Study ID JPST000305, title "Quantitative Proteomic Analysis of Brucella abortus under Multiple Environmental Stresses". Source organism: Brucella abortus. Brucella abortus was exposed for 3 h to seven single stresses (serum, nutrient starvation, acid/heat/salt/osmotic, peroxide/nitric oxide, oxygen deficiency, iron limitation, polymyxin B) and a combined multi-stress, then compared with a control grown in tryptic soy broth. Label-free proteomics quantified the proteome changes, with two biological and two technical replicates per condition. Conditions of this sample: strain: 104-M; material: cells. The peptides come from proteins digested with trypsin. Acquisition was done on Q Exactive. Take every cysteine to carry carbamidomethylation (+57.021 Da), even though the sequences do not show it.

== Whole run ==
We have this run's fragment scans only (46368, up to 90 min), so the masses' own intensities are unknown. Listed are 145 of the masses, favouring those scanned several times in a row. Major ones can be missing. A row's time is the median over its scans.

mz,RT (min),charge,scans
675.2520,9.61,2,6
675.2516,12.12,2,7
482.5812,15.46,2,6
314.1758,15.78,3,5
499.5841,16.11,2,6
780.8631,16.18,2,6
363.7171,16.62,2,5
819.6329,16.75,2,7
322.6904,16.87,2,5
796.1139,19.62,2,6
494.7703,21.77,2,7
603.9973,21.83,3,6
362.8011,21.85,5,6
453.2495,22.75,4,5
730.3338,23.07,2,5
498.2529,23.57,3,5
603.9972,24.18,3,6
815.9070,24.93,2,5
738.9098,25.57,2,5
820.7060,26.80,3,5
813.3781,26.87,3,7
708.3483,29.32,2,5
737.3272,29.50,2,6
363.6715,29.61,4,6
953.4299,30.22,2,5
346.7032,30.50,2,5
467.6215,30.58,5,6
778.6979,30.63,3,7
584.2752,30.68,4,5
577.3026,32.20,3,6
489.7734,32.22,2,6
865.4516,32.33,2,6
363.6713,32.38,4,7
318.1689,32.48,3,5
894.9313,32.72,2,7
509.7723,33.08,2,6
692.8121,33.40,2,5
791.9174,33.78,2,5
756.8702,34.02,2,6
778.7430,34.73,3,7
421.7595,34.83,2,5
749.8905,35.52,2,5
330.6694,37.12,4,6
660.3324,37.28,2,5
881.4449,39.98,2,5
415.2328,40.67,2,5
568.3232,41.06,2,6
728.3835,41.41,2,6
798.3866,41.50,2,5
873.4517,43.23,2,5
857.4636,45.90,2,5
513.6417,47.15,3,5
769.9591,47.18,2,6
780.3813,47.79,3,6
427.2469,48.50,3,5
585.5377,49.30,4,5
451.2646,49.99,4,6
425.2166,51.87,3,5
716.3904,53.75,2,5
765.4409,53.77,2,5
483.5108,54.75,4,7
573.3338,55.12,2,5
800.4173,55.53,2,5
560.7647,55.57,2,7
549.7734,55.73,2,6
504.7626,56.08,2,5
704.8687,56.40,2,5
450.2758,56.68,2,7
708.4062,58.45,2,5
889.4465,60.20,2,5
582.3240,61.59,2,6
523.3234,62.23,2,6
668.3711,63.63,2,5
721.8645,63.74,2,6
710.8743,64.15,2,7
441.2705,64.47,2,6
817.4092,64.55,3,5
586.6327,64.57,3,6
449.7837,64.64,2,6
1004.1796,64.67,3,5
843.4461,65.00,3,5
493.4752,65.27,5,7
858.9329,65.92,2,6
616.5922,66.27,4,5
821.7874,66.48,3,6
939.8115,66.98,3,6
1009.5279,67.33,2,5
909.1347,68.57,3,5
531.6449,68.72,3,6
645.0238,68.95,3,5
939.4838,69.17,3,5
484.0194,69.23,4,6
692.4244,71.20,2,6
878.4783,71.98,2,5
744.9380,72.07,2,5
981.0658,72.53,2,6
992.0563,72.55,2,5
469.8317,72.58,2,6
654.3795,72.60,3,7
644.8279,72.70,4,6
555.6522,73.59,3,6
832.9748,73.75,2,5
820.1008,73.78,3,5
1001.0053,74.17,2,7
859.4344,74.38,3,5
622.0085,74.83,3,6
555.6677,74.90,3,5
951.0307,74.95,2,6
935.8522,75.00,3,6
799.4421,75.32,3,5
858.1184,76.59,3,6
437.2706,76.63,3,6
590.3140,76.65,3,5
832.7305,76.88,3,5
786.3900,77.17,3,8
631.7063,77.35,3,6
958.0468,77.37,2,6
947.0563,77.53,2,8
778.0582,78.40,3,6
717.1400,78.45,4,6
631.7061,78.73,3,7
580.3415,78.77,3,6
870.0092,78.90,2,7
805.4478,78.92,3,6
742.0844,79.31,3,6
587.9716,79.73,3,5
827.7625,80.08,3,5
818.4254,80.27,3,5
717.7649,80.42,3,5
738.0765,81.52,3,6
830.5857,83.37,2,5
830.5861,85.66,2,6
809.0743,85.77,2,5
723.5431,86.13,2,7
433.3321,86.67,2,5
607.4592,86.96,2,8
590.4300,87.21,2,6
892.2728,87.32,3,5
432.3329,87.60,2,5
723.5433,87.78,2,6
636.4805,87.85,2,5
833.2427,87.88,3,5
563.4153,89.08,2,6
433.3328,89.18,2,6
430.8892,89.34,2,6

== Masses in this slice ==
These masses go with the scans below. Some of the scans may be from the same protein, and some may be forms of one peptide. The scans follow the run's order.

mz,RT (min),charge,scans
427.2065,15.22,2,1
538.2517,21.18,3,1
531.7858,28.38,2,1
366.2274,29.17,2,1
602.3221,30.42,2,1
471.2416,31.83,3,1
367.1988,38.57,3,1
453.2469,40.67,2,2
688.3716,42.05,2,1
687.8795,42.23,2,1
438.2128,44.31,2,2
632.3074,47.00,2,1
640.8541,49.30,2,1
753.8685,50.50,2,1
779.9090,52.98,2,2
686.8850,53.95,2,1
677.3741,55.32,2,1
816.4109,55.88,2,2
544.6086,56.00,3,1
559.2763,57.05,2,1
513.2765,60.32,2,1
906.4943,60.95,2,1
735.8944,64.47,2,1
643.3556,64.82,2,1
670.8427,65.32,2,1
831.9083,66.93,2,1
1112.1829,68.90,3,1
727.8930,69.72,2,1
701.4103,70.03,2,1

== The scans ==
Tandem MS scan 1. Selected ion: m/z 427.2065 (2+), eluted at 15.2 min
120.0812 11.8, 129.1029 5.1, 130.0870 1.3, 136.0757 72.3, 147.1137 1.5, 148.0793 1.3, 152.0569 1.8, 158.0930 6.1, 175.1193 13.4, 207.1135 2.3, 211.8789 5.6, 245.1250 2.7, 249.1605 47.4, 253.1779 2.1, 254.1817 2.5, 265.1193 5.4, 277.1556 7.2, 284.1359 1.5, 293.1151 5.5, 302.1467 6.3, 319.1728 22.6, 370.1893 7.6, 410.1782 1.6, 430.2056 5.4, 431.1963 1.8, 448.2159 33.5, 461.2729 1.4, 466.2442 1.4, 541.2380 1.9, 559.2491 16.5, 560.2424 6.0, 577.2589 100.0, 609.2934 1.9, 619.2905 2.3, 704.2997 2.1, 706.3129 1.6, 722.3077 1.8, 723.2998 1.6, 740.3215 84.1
Best match: IYEEGSR
Confidence: firm, 99%
Annotated peaks: 136.0757 (Y immonium), 158.0930 (y1-NH3), 175.1193 (y1), 245.1250 (y2-NH3), 249.1605 (a2), 265.1193 (internal YE-CO), 277.1556 (b2), 293.1151 (internal YE), 302.1467 (y3-NH3), 319.1728 (y3), 430.2056 (y4-H2O), 448.2159 (y4), 559.2491 (y5-H2O), 577.2589 (y5), 722.3077 (y6-H2O), 723.2998 (y6-NH3), 740.3215 (y6)

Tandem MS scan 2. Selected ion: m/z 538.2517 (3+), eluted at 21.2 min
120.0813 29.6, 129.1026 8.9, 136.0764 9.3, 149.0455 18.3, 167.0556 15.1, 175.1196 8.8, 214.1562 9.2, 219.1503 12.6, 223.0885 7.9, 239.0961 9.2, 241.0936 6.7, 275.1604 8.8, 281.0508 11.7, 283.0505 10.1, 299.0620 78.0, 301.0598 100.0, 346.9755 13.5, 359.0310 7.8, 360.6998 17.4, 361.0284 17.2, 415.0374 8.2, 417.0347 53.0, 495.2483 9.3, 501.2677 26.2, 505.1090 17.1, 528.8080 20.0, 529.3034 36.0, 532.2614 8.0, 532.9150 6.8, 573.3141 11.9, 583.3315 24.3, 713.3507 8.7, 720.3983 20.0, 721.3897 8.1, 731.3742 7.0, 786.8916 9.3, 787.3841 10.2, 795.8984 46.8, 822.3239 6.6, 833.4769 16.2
Best match: FVDHHTYPDPEQK
Confidence: tentative, 60%
Annotated peaks: 120.0813 (F immonium), 129.1026 (y1-H2O), 136.0764 (Y immonium), 219.1503 (a2), 501.2677 (y4), 713.3507 (y6)

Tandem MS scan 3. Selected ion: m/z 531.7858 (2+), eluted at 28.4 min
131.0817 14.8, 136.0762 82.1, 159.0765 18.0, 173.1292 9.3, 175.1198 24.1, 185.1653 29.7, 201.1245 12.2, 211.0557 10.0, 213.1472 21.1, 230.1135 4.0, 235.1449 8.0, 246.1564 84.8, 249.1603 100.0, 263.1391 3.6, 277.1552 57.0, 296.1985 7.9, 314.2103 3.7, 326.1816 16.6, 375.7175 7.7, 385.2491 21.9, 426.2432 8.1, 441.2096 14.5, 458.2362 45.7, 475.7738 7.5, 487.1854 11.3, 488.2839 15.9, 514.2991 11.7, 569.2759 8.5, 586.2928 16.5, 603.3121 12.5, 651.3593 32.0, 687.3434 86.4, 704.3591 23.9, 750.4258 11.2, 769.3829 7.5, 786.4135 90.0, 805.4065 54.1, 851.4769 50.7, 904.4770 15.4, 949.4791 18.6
Best match: LYVTQPDAR
Confidence: firm, 99%
Annotated peaks: 136.0762 (Y immonium), 173.1292 (internal VT-CO), 175.1198 (y1), 201.1245 (internal VT), 230.1135 (internal TQ), 235.1449 (internal YV-CO), 246.1564 (y2), 249.1603 (a2), 263.1391 (internal YV), 277.1552 (b2), 441.2096 (y4-NH3), 458.2362 (y4), 586.2928 (y5), 687.3434 (y6), 769.3829 (y7-NH3), 786.4135 (y7), 949.4791 (y8)
Probably co-isolated: SAVTTDLAER/2 at m/z 531.78, with 159.0765 (b2), 488.2839 (y4), 603.3121 (y5), 704.3591 (y6), 805.4065 (y7), 904.4770 (y8)

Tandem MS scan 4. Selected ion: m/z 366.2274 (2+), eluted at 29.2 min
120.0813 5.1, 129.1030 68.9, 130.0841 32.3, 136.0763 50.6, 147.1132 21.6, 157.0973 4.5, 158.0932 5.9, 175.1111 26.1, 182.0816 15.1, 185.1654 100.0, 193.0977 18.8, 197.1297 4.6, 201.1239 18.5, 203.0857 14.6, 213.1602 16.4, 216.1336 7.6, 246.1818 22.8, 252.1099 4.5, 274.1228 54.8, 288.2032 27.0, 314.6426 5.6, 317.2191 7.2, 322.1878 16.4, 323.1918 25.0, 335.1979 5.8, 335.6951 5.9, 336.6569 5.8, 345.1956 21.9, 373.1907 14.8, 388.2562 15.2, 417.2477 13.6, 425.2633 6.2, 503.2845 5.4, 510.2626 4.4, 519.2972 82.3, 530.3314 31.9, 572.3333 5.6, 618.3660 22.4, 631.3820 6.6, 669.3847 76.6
Best match: LVMAAVK
Confidence: firm, 99%
Annotated peaks: 129.1030 (y1-H2O), 130.0841 (y1-NH3), 147.1132 (y1), 185.1654 (a2), 213.1602 (b2), 246.1818 (y2), 274.1228 (internal MAA), 317.2191 (y3), 373.1907 (internal VMAA), 388.2562 (y4), 519.2972 (y5), 618.3660 (y6)

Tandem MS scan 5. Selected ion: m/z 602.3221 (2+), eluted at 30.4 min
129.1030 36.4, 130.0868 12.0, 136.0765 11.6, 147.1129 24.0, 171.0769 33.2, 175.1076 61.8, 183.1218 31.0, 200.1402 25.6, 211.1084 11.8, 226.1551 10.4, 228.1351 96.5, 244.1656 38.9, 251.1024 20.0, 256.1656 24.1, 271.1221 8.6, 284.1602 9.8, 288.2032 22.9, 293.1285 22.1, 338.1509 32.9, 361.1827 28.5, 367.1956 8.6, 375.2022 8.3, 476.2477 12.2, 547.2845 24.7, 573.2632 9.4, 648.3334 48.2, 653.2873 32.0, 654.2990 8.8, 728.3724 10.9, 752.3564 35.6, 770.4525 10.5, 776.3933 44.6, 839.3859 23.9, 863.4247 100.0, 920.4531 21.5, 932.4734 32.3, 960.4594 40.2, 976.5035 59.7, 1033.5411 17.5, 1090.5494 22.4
Best match: INLSQTATAER
Confidence: firm, 99%
Annotated peaks: 200.1402 (a2), 211.1084 (b2-NH3), 228.1351 (b2), 375.2022 (y3), 476.2477 (y4), 547.2845 (y5), 648.3334 (y6), 776.3933 (y7), 863.4247 (y8), 976.5035 (y9), 1090.5494 (y10)

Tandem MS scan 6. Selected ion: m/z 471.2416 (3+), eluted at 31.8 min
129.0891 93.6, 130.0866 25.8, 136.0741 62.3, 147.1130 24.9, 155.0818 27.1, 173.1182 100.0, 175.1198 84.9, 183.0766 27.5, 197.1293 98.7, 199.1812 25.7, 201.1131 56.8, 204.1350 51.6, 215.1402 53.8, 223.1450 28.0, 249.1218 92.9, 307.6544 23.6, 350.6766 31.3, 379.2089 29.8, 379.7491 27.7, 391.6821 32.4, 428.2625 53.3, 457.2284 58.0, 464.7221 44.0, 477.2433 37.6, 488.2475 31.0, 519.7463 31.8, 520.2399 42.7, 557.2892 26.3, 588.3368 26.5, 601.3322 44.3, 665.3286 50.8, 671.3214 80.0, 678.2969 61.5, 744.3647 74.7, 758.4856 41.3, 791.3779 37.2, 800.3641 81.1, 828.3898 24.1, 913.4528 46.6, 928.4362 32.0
Best match: EIIQHITDEEGK
Confidence: good, 90%
Annotated peaks: 130.0866 (y1-NH3), 147.1130 (y1), 204.1350 (y2), 215.1402 (a2), 379.2089 (internal IQH), 464.7221 (y8^2+), 519.7463 (y9-H2O^2+), 520.2399 (y9-NH3^2+), 678.2969 (y6), 791.3779 (y7), 928.4362 (y8)

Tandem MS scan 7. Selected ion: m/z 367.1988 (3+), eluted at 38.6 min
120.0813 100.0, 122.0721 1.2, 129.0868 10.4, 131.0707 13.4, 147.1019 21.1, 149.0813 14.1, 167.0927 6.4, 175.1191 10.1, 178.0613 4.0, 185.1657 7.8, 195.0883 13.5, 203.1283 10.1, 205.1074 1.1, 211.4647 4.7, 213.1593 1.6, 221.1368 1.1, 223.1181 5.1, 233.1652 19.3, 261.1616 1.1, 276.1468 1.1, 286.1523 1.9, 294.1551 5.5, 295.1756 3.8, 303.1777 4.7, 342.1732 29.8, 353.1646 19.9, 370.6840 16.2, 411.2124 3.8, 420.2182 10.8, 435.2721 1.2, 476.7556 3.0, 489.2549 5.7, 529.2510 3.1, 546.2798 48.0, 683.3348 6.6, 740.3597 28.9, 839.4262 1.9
Best match: unidentified

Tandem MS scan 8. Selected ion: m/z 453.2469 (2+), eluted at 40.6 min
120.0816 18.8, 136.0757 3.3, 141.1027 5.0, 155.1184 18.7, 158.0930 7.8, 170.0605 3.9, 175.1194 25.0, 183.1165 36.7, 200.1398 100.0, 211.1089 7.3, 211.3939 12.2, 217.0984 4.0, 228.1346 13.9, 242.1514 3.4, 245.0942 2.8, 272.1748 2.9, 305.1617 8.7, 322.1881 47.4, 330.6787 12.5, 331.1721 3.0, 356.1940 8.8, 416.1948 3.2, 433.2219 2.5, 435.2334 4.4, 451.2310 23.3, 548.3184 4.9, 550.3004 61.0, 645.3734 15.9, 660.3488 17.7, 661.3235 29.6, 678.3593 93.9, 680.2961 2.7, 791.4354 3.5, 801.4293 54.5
Best match: NLQVEFR
Confidence: firm, 99%
Annotated peaks: 120.0816 (F immonium), 158.0930 (y1-NH3), 175.1194 (y1), 200.1398 (a2), 211.1089 (b2-NH3), 228.1346 (b2), 242.1514 (internal LQ), 305.1617 (y2-NH3), 322.1881 (y2), 330.6787 (y5-H2O^2+), 331.1721 (y5-NH3^2+), 356.1940 (b3), 433.2219 (y3-H2O), 451.2310 (y3), 550.3004 (y4), 660.3488 (y5-H2O), 678.3593 (y5), 791.4354 (y6)

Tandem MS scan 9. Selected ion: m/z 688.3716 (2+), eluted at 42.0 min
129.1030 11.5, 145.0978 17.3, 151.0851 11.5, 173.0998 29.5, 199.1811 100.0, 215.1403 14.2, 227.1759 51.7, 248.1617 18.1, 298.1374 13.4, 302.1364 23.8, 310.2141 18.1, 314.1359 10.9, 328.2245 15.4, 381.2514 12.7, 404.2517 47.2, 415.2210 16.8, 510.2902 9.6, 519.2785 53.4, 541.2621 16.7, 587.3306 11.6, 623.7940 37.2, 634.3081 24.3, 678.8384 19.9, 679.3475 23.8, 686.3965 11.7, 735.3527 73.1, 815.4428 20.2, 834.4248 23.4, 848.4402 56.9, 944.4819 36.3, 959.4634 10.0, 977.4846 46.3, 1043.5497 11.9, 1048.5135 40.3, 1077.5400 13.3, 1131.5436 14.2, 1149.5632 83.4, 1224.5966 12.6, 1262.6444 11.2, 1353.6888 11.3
Best match: ILTAEITDN(+0.98)GVTK
Confidence: firm, 99%
Annotated peaks: 129.1030 (y1-H2O), 199.1811 (a2), 215.1403 (internal LT), 227.1759 (b2), 248.1617 (y2), 302.1364 (internal TAE), 310.2141 (b3-H2O), 328.2245 (b3), 381.2514 (b4-H2O), 404.2517 (y4), 415.2210 (internal LTAE), 510.2902 (b5-H2O), 519.2785 (y5), 634.3081 (y6), 735.3527 (y7), 848.4402 (y8), 959.4634 (y9-H2O), 977.4846 (y9), 1048.5135 (y10), 1131.5436 (y11-H2O), 1149.5632 (y11), 1262.6444 (y12)

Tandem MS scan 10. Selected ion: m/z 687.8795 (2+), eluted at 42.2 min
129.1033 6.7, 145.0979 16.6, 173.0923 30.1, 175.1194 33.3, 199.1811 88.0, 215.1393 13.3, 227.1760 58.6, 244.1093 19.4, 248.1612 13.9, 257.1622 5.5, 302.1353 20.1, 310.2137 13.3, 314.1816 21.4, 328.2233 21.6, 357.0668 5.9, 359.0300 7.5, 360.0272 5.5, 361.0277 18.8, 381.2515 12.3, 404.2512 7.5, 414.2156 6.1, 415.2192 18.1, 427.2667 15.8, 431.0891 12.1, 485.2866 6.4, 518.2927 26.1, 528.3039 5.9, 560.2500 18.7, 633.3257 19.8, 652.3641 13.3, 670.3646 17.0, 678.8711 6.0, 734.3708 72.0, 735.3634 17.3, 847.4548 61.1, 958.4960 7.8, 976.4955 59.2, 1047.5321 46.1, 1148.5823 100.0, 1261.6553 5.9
Relative to scan 9, this peptide measures about 0.98 Da lighter. The peaks in common include scan 9's b2, b3, y2 and y4. Moved by the same mass: that scan's y5 to 518.2927, y6 to 633.3257, y7 to 734.3708, y8 to 847.4548, y9 to 976.4955.
Best match: ILTAEITDNGVTK
Confidence: firm, 99%
Annotated peaks: 129.1033 (y1-H2O), 145.0979 (internal TA-CO), 173.0923 (internal TA), 199.1811 (a2), 215.1393 (internal LT), 227.1760 (b2), 248.1612 (y2), 302.1353 (internal TAE), 310.2137 (b3-H2O), 328.2233 (b3), 381.2515 (b4-H2O), 404.2512 (y4), 415.2192 (internal LTAE), 518.2927 (y5), 528.3039 (b5), 633.3257 (y6), 678.8711 (prec-H2O^2+), 734.3708 (y7), 847.4548 (y8), 976.4955 (y9), 1047.5321 (y10), 1148.5823 (y11), 1261.6553 (y12)

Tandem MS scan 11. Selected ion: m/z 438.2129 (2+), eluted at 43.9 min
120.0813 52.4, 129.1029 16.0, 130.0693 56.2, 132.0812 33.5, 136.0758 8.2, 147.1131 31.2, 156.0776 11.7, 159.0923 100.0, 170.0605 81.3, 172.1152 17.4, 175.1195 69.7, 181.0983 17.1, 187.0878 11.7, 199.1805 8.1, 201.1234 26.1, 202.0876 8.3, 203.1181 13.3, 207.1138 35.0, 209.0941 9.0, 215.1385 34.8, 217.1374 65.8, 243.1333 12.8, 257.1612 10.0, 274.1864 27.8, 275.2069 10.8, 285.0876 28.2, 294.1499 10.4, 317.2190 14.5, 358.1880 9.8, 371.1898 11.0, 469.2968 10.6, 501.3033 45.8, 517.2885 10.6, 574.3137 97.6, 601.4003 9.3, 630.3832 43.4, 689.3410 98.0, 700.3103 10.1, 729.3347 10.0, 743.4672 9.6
Best match: none found

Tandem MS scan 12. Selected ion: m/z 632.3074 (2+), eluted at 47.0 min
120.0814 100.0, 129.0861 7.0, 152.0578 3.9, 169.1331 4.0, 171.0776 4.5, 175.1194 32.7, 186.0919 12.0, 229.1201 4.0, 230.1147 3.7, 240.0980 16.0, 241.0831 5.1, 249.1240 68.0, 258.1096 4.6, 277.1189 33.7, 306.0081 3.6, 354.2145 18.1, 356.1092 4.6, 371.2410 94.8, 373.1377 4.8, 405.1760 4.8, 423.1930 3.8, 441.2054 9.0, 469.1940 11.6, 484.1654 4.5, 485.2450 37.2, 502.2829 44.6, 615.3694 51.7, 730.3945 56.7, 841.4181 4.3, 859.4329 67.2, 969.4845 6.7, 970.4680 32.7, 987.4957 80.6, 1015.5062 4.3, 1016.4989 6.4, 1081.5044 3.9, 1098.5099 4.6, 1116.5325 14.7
Best match: FEQEDLMPVR
Confidence: firm, 99%
Annotated peaks: 120.0814 (F immonium), 175.1194 (y1), 229.1201 (internal DL), 230.1147 (internal EQ-CO), 240.0980 (internal EQ-H2O), 249.1240 (a2), 258.1096 (internal EQ), 277.1189 (b2), 354.2145 (y3-NH3), 371.2410 (y3), 373.1377 (internal QED), 405.1760 (b3), 502.2829 (y4), 615.3694 (y5), 730.3945 (y6), 841.4181 (y7-H2O), 859.4329 (y7), 969.4845 (y8-H2O), 970.4680 (y8-NH3), 987.4957 (y8), 1116.5325 (y9)

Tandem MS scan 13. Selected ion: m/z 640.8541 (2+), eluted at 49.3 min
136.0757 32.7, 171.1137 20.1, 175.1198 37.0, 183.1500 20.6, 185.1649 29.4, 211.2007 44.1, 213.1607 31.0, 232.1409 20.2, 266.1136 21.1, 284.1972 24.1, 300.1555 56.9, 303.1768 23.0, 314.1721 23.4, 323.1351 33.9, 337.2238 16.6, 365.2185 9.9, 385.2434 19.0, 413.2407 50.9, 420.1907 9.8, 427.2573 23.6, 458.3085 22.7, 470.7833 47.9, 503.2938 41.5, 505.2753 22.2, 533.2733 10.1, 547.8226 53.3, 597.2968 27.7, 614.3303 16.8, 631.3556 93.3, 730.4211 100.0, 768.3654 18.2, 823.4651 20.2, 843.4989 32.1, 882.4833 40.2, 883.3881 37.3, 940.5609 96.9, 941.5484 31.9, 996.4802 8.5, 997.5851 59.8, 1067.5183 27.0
Best match: EGPGPLVQSLAGR
Confidence: firm, 99%
Annotated peaks: 175.1198 (y1), 185.1649 (internal LV-CO), 213.1607 (internal LV), 232.1409 (y2), 266.1136 (b3-H2O), 303.1768 (y3), 323.1351 (b4-H2O), 365.2185 (internal PGPL), 420.1907 (b5-H2O), 470.7833 (y9^2+), 503.2938 (y5), 533.2733 (b6-H2O), 547.8226 (y11^2+), 614.3303 (y6-NH3), 631.3556 (y6), 730.4211 (y7), 843.4989 (y8), 940.5609 (y9), 997.5851 (y10)

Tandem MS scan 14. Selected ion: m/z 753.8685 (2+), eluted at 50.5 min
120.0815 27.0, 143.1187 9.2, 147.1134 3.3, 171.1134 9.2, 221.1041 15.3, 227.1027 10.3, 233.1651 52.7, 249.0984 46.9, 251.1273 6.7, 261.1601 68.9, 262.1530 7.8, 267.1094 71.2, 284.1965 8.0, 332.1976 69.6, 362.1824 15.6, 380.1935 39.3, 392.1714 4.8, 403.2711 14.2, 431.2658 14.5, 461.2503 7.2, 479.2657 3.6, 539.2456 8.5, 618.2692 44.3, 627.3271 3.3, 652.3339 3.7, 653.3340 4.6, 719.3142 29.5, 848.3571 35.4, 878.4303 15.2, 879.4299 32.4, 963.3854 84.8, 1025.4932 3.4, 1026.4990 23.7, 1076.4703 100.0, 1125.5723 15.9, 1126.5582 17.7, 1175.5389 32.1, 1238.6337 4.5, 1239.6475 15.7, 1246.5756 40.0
Best match: FLAVIDETPECGR
Confidence: firm, 99%
Annotated peaks: 120.0815 (F immonium), 143.1187 (internal AV-CO), 171.1134 (internal AV), 227.1027 (internal PE), 233.1651 (a2), 261.1601 (b2), 284.1965 (internal LAV), 332.1976 (b3), 392.1714 (y3), 403.2711 (a4), 431.2658 (b4), 618.2692 (y5), 719.3142 (y6), 848.3571 (y7), 963.3854 (y8), 1076.4703 (y9), 1175.5389 (y10), 1246.5756 (y11)

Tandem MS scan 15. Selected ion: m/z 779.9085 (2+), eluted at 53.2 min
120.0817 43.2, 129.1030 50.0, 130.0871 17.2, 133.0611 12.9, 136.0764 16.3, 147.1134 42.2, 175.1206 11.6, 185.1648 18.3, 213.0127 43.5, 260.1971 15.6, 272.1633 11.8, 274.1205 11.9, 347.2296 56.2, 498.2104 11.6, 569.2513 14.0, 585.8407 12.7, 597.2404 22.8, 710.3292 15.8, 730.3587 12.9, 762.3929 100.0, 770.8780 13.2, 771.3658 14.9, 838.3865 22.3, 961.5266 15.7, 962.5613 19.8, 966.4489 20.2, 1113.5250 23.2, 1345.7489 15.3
Best match: LCDHALQQFVSLK
Confidence: firm, 99%
Annotated peaks: 120.0817 (F immonium), 129.1030 (y1-H2O), 130.0871 (y1-NH3), 147.1134 (y1), 260.1971 (y2), 274.1205 (b2), 347.2296 (y3), 569.2513 (a5), 585.8407 (y10^2+), 597.2404 (b5), 710.3292 (b6), 838.3865 (b7), 962.5613 (y8), 966.4489 (b8), 1113.5250 (b9)

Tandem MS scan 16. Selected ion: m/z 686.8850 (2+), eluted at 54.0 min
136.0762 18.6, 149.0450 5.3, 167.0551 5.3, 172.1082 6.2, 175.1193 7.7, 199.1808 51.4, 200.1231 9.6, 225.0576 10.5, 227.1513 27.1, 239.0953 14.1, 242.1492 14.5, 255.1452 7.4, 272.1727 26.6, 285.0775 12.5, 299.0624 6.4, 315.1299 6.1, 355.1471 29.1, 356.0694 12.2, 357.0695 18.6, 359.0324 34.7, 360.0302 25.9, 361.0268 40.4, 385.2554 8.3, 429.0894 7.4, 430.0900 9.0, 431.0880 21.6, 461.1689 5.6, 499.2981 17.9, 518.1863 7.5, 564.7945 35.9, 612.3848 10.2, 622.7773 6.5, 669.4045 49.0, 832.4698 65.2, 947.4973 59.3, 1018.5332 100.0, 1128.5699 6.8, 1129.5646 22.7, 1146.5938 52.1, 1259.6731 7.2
Best match: ILQADYGLNLPR
Confidence: firm, 99%
Annotated peaks: 136.0762 (Y immonium), 175.1193 (y1), 199.1808 (a2), 242.1492 (internal LQ), 255.1452 (y2-NH3), 272.1727 (y2), 315.1299 (internal QAD), 385.2554 (y3), 499.2981 (y4), 564.7945 (y10-H2O^2+), 612.3848 (y5), 669.4045 (y6), 832.4698 (y7), 947.4973 (y8), 1018.5332 (y9), 1129.5646 (y10-NH3), 1146.5938 (y10), 1259.6731 (y11)

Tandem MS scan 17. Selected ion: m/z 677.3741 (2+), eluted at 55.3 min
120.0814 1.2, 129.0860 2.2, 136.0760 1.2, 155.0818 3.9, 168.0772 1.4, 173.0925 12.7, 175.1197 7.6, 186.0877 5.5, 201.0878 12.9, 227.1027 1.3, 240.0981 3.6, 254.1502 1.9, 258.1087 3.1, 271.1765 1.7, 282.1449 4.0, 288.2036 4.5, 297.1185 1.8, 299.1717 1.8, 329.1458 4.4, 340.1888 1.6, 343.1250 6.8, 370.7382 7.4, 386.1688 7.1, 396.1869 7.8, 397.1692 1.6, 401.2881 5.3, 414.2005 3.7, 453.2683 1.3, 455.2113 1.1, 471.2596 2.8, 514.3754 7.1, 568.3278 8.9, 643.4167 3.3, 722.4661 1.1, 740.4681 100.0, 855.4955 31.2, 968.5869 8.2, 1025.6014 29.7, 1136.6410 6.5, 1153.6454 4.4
Best match: AEQGIDPELIIR
Confidence: firm, 99%
Annotated peaks: 173.0925 (a2), 175.1197 (y1), 186.0877 (internal QG), 201.0878 (b2), 227.1027 (internal PE), 240.0981 (internal EQ-H2O), 258.1087 (internal EQ), 271.1765 (y2-NH3), 288.2036 (y2), 299.1717 (internal QGI), 329.1458 (b3), 340.1888 (internal PEL), 370.7382 (y6^2+), 386.1688 (b4), 401.2881 (y3), 414.2005 (internal QGID), 455.2113 (internal IDPE), 514.3754 (y4), 568.3278 (y10-H2O^2+), 643.4167 (y5), 740.4681 (y6), 855.4955 (y7), 968.5869 (y8), 1025.6014 (y9), 1136.6410 (y10-NH3)

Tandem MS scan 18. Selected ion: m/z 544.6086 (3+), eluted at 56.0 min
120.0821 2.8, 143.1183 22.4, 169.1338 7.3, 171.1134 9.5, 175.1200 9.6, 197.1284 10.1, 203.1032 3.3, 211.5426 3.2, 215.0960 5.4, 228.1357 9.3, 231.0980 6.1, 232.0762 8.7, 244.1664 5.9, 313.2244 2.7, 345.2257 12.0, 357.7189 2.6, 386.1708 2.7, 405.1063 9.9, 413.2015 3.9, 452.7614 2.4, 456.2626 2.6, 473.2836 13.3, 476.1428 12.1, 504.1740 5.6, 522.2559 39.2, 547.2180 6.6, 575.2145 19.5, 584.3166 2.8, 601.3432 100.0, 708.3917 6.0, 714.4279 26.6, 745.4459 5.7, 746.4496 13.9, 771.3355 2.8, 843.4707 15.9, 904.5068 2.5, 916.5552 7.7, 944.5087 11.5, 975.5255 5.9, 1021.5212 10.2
Best match: ACEDVITEIGAQGLR
Confidence: firm, 99%
Annotated peaks: 143.1183 (internal IG-CO), 171.1134 (internal IG), 175.1200 (y1), 203.1032 (internal TE-CO), 231.0980 (internal TE), 232.0762 (b2), 345.2257 (y3), 357.7189 (y7^2+), 405.1063 (internal CED), 456.2626 (y4-NH3), 473.2836 (y4), 476.1428 (b4), 504.1740 (internal CEDV), 547.2180 (a5), 575.2145 (b5), 584.3166 (y6-NH3), 601.3432 (y6), 714.4279 (y7), 771.3355 (b7-H2O), 843.4707 (y8), 944.5087 (y9)

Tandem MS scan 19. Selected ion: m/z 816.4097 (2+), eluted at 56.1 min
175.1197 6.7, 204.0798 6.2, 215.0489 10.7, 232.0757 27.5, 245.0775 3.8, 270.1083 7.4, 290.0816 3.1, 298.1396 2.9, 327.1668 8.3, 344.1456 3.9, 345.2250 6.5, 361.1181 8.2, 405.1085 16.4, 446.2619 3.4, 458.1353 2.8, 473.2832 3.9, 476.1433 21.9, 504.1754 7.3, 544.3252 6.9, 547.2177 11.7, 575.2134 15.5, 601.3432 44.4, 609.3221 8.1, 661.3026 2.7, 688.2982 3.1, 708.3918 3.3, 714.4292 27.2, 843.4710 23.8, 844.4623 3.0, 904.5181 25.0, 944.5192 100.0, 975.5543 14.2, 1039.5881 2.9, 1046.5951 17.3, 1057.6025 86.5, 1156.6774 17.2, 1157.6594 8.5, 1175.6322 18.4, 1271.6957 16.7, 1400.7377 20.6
The same neutral mass as scan 18, at another charge and at about the same time. Recurring here: that scan's b5, y1, y3, y4, y6, y7, y8 and y9.
Best match: ACEDVITEIGAQGLR
Confidence: firm, 99%
Annotated peaks: 175.1197 (y1), 204.0798 (a2), 232.0757 (b2), 245.0775 (internal ED), 290.0816 (internal CE), 344.1456 (internal EDV), 345.2250 (y3), 361.1181 (b3), 405.1085 (internal CED), 458.1353 (b4-H2O), 473.2832 (y4), 476.1433 (b4), 504.1754 (internal CEDV), 544.3252 (y5), 547.2177 (a5), 575.2134 (b5), 601.3432 (y6), 688.2982 (b6), 714.4292 (y7), 843.4710 (y8), 944.5192 (y9), 1039.5881 (y10-H2O), 1057.6025 (y10), 1156.6774 (y11), 1271.6957 (y12), 1400.7377 (y13)
Probably co-isolated: IGSSLEAAPVVYIADK/2 at m/z 816.95, with 446.2619 (y4), 609.3221 (y5), 708.3918 (y6), 904.5181 (y8), 975.5543 (y9), 1046.5951 (y10), 1175.6322 (y11)

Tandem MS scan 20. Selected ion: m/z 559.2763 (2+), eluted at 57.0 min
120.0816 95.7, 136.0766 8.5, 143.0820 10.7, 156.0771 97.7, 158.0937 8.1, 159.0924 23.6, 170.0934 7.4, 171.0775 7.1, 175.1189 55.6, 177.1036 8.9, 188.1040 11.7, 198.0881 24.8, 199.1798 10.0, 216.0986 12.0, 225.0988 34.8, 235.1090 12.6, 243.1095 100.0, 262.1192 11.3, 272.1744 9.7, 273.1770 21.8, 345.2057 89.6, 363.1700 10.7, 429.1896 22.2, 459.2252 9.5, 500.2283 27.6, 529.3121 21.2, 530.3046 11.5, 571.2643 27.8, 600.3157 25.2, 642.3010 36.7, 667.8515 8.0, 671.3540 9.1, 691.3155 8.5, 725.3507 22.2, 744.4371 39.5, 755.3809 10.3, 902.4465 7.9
Best match: QSFLAAAWSH
Confidence: firm, 99%
Annotated peaks: 120.0816 (F immonium), 143.0820 (internal AA), 156.0771 (y1), 159.0924 (W immonium), 188.1040 (a2), 198.0881 (b2-H2O), 216.0986 (b2), 225.0988 (y2-H2O), 235.1090 (internal SF), 243.1095 (y2), 363.1700 (b3), 429.1896 (y3), 459.2252 (b4-NH3), 500.2283 (y4), 571.2643 (y5), 600.3157 (b6-H2O), 642.3010 (y6), 671.3540 (b7-H2O), 755.3809 (y7), 902.4465 (y8)

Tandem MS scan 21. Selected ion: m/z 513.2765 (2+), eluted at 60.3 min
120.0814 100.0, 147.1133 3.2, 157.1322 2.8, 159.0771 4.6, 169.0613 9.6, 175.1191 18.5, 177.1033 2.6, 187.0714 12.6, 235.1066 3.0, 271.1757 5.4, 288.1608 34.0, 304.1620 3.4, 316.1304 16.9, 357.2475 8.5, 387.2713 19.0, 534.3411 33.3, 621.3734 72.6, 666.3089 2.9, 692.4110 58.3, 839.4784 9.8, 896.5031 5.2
Best match: EGFASFVLR
Confidence: firm, 99%
Annotated peaks: 120.0814 (F immonium), 159.0771 (a2), 169.0613 (b2-H2O), 175.1191 (y1), 187.0714 (b2), 235.1066 (internal SF), 271.1757 (y2-NH3), 316.1304 (b3-H2O), 387.2713 (y3), 534.3411 (y4), 621.3734 (y5), 692.4110 (y6), 839.4784 (y7), 896.5031 (y8)

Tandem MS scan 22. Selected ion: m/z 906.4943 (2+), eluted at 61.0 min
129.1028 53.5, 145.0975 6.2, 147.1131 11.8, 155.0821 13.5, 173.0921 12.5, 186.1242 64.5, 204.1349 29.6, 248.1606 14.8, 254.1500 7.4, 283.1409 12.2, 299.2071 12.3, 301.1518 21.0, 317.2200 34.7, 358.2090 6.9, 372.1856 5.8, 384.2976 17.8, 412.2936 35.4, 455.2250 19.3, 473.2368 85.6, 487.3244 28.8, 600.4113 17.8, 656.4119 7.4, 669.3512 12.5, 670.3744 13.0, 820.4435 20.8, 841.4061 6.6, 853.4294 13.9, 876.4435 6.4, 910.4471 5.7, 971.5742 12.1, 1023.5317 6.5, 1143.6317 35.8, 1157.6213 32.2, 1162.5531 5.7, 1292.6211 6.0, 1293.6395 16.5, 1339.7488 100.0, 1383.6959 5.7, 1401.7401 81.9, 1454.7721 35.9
Best match: TAGKDPVGDEELLGILGK
Confidence: firm, 99%
Annotated peaks: 129.1028 (y1-H2O), 145.0975 (a2), 147.1131 (y1), 155.0821 (b2-H2O), 173.0921 (b2), 186.1242 (y2-H2O), 204.1349 (y2), 254.1500 (internal PVG), 299.2071 (y3-H2O), 301.1518 (internal GKD), 317.2200 (y3), 358.2090 (b4), 372.1856 (internal AGKD), 412.2936 (y4-H2O), 455.2250 (b5-H2O), 473.2368 (b5), 487.3244 (y5), 600.4113 (y6), 669.3512 (b7), 670.3744 (y13^2+), 820.4435 (y16^2+), 841.4061 (b9), 971.5742 (y9), 1143.6317 (y11), 1339.7488 (y13), 1454.7721 (y14)

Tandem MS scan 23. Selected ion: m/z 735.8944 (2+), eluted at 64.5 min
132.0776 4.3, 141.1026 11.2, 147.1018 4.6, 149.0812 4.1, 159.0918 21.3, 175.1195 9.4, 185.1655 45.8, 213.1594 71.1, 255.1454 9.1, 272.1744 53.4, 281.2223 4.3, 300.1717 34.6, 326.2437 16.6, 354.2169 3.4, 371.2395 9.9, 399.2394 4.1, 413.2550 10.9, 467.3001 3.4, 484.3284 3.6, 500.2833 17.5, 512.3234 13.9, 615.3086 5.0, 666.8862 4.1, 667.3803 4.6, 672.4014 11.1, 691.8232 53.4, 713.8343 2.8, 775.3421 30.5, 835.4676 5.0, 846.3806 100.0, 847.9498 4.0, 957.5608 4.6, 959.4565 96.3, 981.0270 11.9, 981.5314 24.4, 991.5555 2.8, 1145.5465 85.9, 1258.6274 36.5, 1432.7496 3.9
Best match: IVIWLACDEVPR
Confidence: firm, 99%
Annotated peaks: 159.0918 (W immonium), 175.1195 (y1), 185.1655 (a2), 213.1594 (b2), 255.1454 (y2-NH3), 272.1744 (y2), 300.1717 (internal IW), 326.2437 (b3), 354.2169 (y3-NH3), 371.2395 (y3), 399.2394 (internal VIW), 413.2550 (internal IWL), 484.3284 (a4), 500.2833 (y4), 512.3234 (b4), 615.3086 (y5), 775.3421 (y6), 846.3806 (y7), 959.4565 (y8), 1145.5465 (y9), 1258.6274 (y10)

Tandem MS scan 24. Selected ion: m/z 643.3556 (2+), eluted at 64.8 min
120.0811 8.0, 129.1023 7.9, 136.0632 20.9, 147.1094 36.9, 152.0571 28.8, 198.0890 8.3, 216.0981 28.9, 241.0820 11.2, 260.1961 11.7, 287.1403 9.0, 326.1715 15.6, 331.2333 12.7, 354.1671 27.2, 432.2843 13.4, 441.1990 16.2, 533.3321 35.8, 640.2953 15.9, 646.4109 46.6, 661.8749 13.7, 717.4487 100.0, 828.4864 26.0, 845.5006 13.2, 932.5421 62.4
Best match: (-17.03)-QEISQALTTALK
Confidence: firm, 99%
Annotated peaks: 129.1023 (y1-H2O), 198.0890 (internal SQ-H2O), 216.0981 (internal SQ), 241.0820 (b2), 260.1961 (y2), 326.1715 (a3), 331.2333 (y3), 354.1671 (b3), 432.2843 (y4), 441.1990 (b4), 533.3321 (y5), 640.2953 (b6), 646.4109 (y6), 717.4487 (y7), 828.4864 (y8-NH3), 845.5006 (y8), 932.5421 (y9)

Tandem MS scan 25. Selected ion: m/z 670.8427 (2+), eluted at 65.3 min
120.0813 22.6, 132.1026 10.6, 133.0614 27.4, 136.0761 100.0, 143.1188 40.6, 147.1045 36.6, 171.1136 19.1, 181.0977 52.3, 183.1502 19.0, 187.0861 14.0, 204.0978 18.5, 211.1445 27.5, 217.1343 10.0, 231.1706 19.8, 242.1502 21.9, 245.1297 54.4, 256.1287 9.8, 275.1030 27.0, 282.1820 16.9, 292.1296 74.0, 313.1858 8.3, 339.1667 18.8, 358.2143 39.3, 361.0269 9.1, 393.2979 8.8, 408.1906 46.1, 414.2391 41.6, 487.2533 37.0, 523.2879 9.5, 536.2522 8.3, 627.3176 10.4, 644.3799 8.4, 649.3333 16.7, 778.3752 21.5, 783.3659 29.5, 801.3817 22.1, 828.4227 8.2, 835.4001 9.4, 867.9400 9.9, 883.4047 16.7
Best match: YQPFIEGTSSVL
Confidence: firm, 99%
Annotated peaks: 120.0813 (F immonium), 132.1026 (y1), 136.0761 (Y immonium), 231.1706 (y2), 275.1030 (b2-NH3), 292.1296 (b2), 358.2143 (internal PFI), 487.2533 (internal PFIE), 536.2522 (b4), 649.3333 (b5), 778.3752 (b6), 835.4001 (b7)

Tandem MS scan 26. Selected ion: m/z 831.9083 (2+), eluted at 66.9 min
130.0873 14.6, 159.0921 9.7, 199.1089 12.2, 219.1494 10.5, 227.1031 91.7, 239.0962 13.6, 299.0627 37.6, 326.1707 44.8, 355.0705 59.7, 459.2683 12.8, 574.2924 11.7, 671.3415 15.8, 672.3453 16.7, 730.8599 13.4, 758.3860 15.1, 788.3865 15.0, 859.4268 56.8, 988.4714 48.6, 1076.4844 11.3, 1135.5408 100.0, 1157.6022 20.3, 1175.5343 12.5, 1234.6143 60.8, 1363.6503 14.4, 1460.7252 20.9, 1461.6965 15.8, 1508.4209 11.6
Best match: TTPEVFETFSTFTR
Confidence: firm, 99%
Annotated peaks: 199.1089 (internal TP), 227.1031 (internal PE), 326.1707 (internal PEV), 730.8599 (y12^2+), 758.3860 (y6), 859.4268 (y7), 988.4714 (y8), 1135.5408 (y9), 1234.6143 (y10), 1363.6503 (y11), 1460.7252 (y12)

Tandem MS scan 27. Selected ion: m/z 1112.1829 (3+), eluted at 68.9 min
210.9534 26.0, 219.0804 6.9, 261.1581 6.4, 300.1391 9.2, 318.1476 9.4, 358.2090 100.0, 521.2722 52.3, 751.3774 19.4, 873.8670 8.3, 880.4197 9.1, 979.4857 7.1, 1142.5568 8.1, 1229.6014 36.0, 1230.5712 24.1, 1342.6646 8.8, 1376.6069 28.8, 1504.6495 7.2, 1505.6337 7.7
Best match: MSVVDYSEHSLQQGSDASAISYVEMVYPGGK
Confidence: good, 90%
Annotated peaks: 219.0804 (b2), 261.1581 (y3), 300.1391 (b3-H2O), 318.1476 (b3), 358.2090 (y4), 521.2722 (y5), 751.3774 (y7), 873.8670 (b16-NH3^2+), 880.4197 (y8), 979.4857 (y9), 1142.5568 (y10), 1229.6014 (y11), 1342.6646 (y12), 1376.6069 (b12), 1504.6495 (b13)

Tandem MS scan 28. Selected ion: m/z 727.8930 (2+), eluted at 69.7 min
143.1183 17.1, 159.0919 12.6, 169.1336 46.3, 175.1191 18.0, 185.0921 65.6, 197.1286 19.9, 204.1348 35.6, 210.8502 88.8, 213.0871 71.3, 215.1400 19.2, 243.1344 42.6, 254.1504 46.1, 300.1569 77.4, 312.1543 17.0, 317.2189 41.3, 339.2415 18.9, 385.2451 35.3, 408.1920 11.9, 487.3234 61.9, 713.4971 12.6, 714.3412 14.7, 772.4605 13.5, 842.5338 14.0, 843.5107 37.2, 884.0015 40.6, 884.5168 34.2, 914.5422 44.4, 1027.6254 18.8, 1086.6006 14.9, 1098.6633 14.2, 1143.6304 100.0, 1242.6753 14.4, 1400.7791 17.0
Compared with scan 22, this peptide measures about 357.20 Da lighter. Recurring here: that scan's y2, y3, y5 and y11. Shifted by that mass: that scan's b7 to 312.1543 (b3 here).
Best match: DPVGDEELLGILGK
Confidence: firm, 99%
Annotated peaks: 185.0921 (a2), 204.1348 (y2), 213.0871 (b2), 254.1504 (internal PVG), 312.1543 (b3), 317.2189 (y3), 487.3234 (y5), 713.4971 (y7), 842.5338 (y8), 1086.6006 (y10), 1143.6304 (y11), 1242.6753 (y12)
Probably co-isolated: LEGIPVGISSGAALAAAIEVGKR/3 at m/z 727.09, with 175.1191 (y1), 243.1344 (b2), 300.1569 (b3), 914.5422 (y9), 1027.6254 (y10), 1098.6633 (y11), 1400.7791 (y15)

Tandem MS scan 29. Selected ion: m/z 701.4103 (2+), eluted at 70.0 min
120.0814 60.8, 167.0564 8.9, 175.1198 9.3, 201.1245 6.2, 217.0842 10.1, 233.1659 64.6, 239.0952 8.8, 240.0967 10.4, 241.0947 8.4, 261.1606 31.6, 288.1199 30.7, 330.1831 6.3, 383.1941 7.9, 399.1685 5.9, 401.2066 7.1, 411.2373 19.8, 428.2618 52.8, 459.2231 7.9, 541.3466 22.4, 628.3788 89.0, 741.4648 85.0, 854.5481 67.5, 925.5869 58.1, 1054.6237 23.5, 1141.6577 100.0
Best match: FLSEALLSLPGVR
Confidence: firm, 99%
Annotated peaks: 120.0814 (F immonium), 175.1198 (y1), 201.1245 (internal LS), 217.0842 (internal SE), 233.1659 (a2), 261.1606 (b2), 288.1199 (internal SEA), 330.1831 (b3-H2O), 401.2066 (internal LSEA), 411.2373 (y4-NH3), 428.2618 (y4), 459.2231 (b4-H2O), 541.3466 (y5), 628.3788 (y6), 741.4648 (y7), 854.5481 (y8), 925.5869 (y9), 1054.6237 (y10), 1141.6577 (y11)

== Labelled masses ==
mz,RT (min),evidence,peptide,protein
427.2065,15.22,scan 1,IYEEGSR,GatB/Yqey domain protein (Q57C29)
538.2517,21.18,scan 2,FVDHHTYPDPEQK (uncertain),"leuA, if the peptide is right"
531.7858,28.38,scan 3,LYVTQPDAR,leuA
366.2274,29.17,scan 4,LVMAAVK,GatB/Yqey domain protein (Q57C29)
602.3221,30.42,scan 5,INLSQTATAER,lrp-2
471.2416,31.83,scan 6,EIIQHITDEEGK,leuA
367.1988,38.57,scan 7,no label,-
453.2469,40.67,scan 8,NLQVEFR,leuA
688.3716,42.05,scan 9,ILTAEITDN(+0.98)GVTK,leuA
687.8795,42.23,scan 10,ILTAEITDNGVTK,leuA
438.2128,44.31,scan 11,no label,-
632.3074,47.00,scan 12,FEQEDLMPVR,Protein-L-isoaspartate O-methyltransferase (Q57DM0)
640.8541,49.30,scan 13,EGPGPLVQSLAGR,UspA domain-containing protein (Q57FN3)
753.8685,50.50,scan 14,FLAVIDETPECGR,UspA domain-containing protein (Q57FN3)
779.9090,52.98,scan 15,LCDHALQQFVSLK,Protein-L-isoaspartate O-methyltransferase (Q57DM0)
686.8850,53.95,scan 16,ILQADYGLNLPR,leuA
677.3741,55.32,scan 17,AEQGIDPELIIR,UspA domain-containing protein (Q57FN3)
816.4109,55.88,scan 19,ACEDVITEIGAQGLR,GatB/Yqey domain protein (Q57C29)
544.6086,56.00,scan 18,ACEDVITEIGAQGLR,GatB/Yqey domain protein (Q57C29)
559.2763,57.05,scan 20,QSFLAAAWSH,Protein-L-isoaspartate O-methyltransferase (Q57DM0)
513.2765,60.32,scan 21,EGFASFVLR,Protein-L-isoaspartate O-methyltransferase (Q57DM0)
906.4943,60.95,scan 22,TAGKDPVGDEELLGILGK,GatB/Yqey domain protein (Q57C29)
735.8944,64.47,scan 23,IVIWLACDEVPR,Protein-L-isoaspartate O-methyltransferase (Q57DM0)
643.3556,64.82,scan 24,(-17.03)-QEISQALTTALK,GatB/Yqey domain protein (Q57C29)
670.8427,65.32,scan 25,YQPFIEGTSSVL,Protein-L-isoaspartate O-methyltransferase (Q57DM0)
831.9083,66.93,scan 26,TTPEVFETFSTFTR,lrp-2
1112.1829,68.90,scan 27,MSVVDYSEHSLQQGSDASAISYVEMVYPGGK,leuA
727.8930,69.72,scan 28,DPVGDEELLGILGK,GatB/Yqey domain protein (Q57C29)
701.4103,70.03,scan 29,FLSEALLSLPGVR,lrp-2

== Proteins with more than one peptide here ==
- Scans 1, 4, 18, 19, 22, 24 and 28: 6 peptides of GatB/Yqey domain protein (BruAb1_1477, Q57C29). These scans cover residues 4-15, 27-33, 41-58, 69-75 and 105-119 of its 150 residues.
- Scans 3, 6, 8, 9, 10, 16 and 27: 6 peptides of 2-isopropylmalate synthase (leuA, Q57BV2). These scans cover residues 409-439, 453-461, 480-492 and 517-547 of its 575 residues. Scan 2 may belong here too.
- Scans 5, 26 and 29: 3 peptides of Lrp-2, leucine-responsive regulatory protein (lrp-2, Q57BU8). These scans cover residues 30-40, 77-90 and 122-134 of its 153 residues.
- Scans 12, 15, 20, 21, 23 and 25: 6 peptides of Protein-L-isoaspartate O-methyltransferase (BruAb1_0899, Q57DM0). These scans cover residues 15-23, 44-53, 120-132, 155-166 and 201-222 of its 222 residues.
- Scans 13, 14 and 17: 3 peptides of UspA domain-containing protein (BruAb1_0138, Q57FN3). These scans cover residues 16-28, 86-97 and 127-139 of its 162 residues.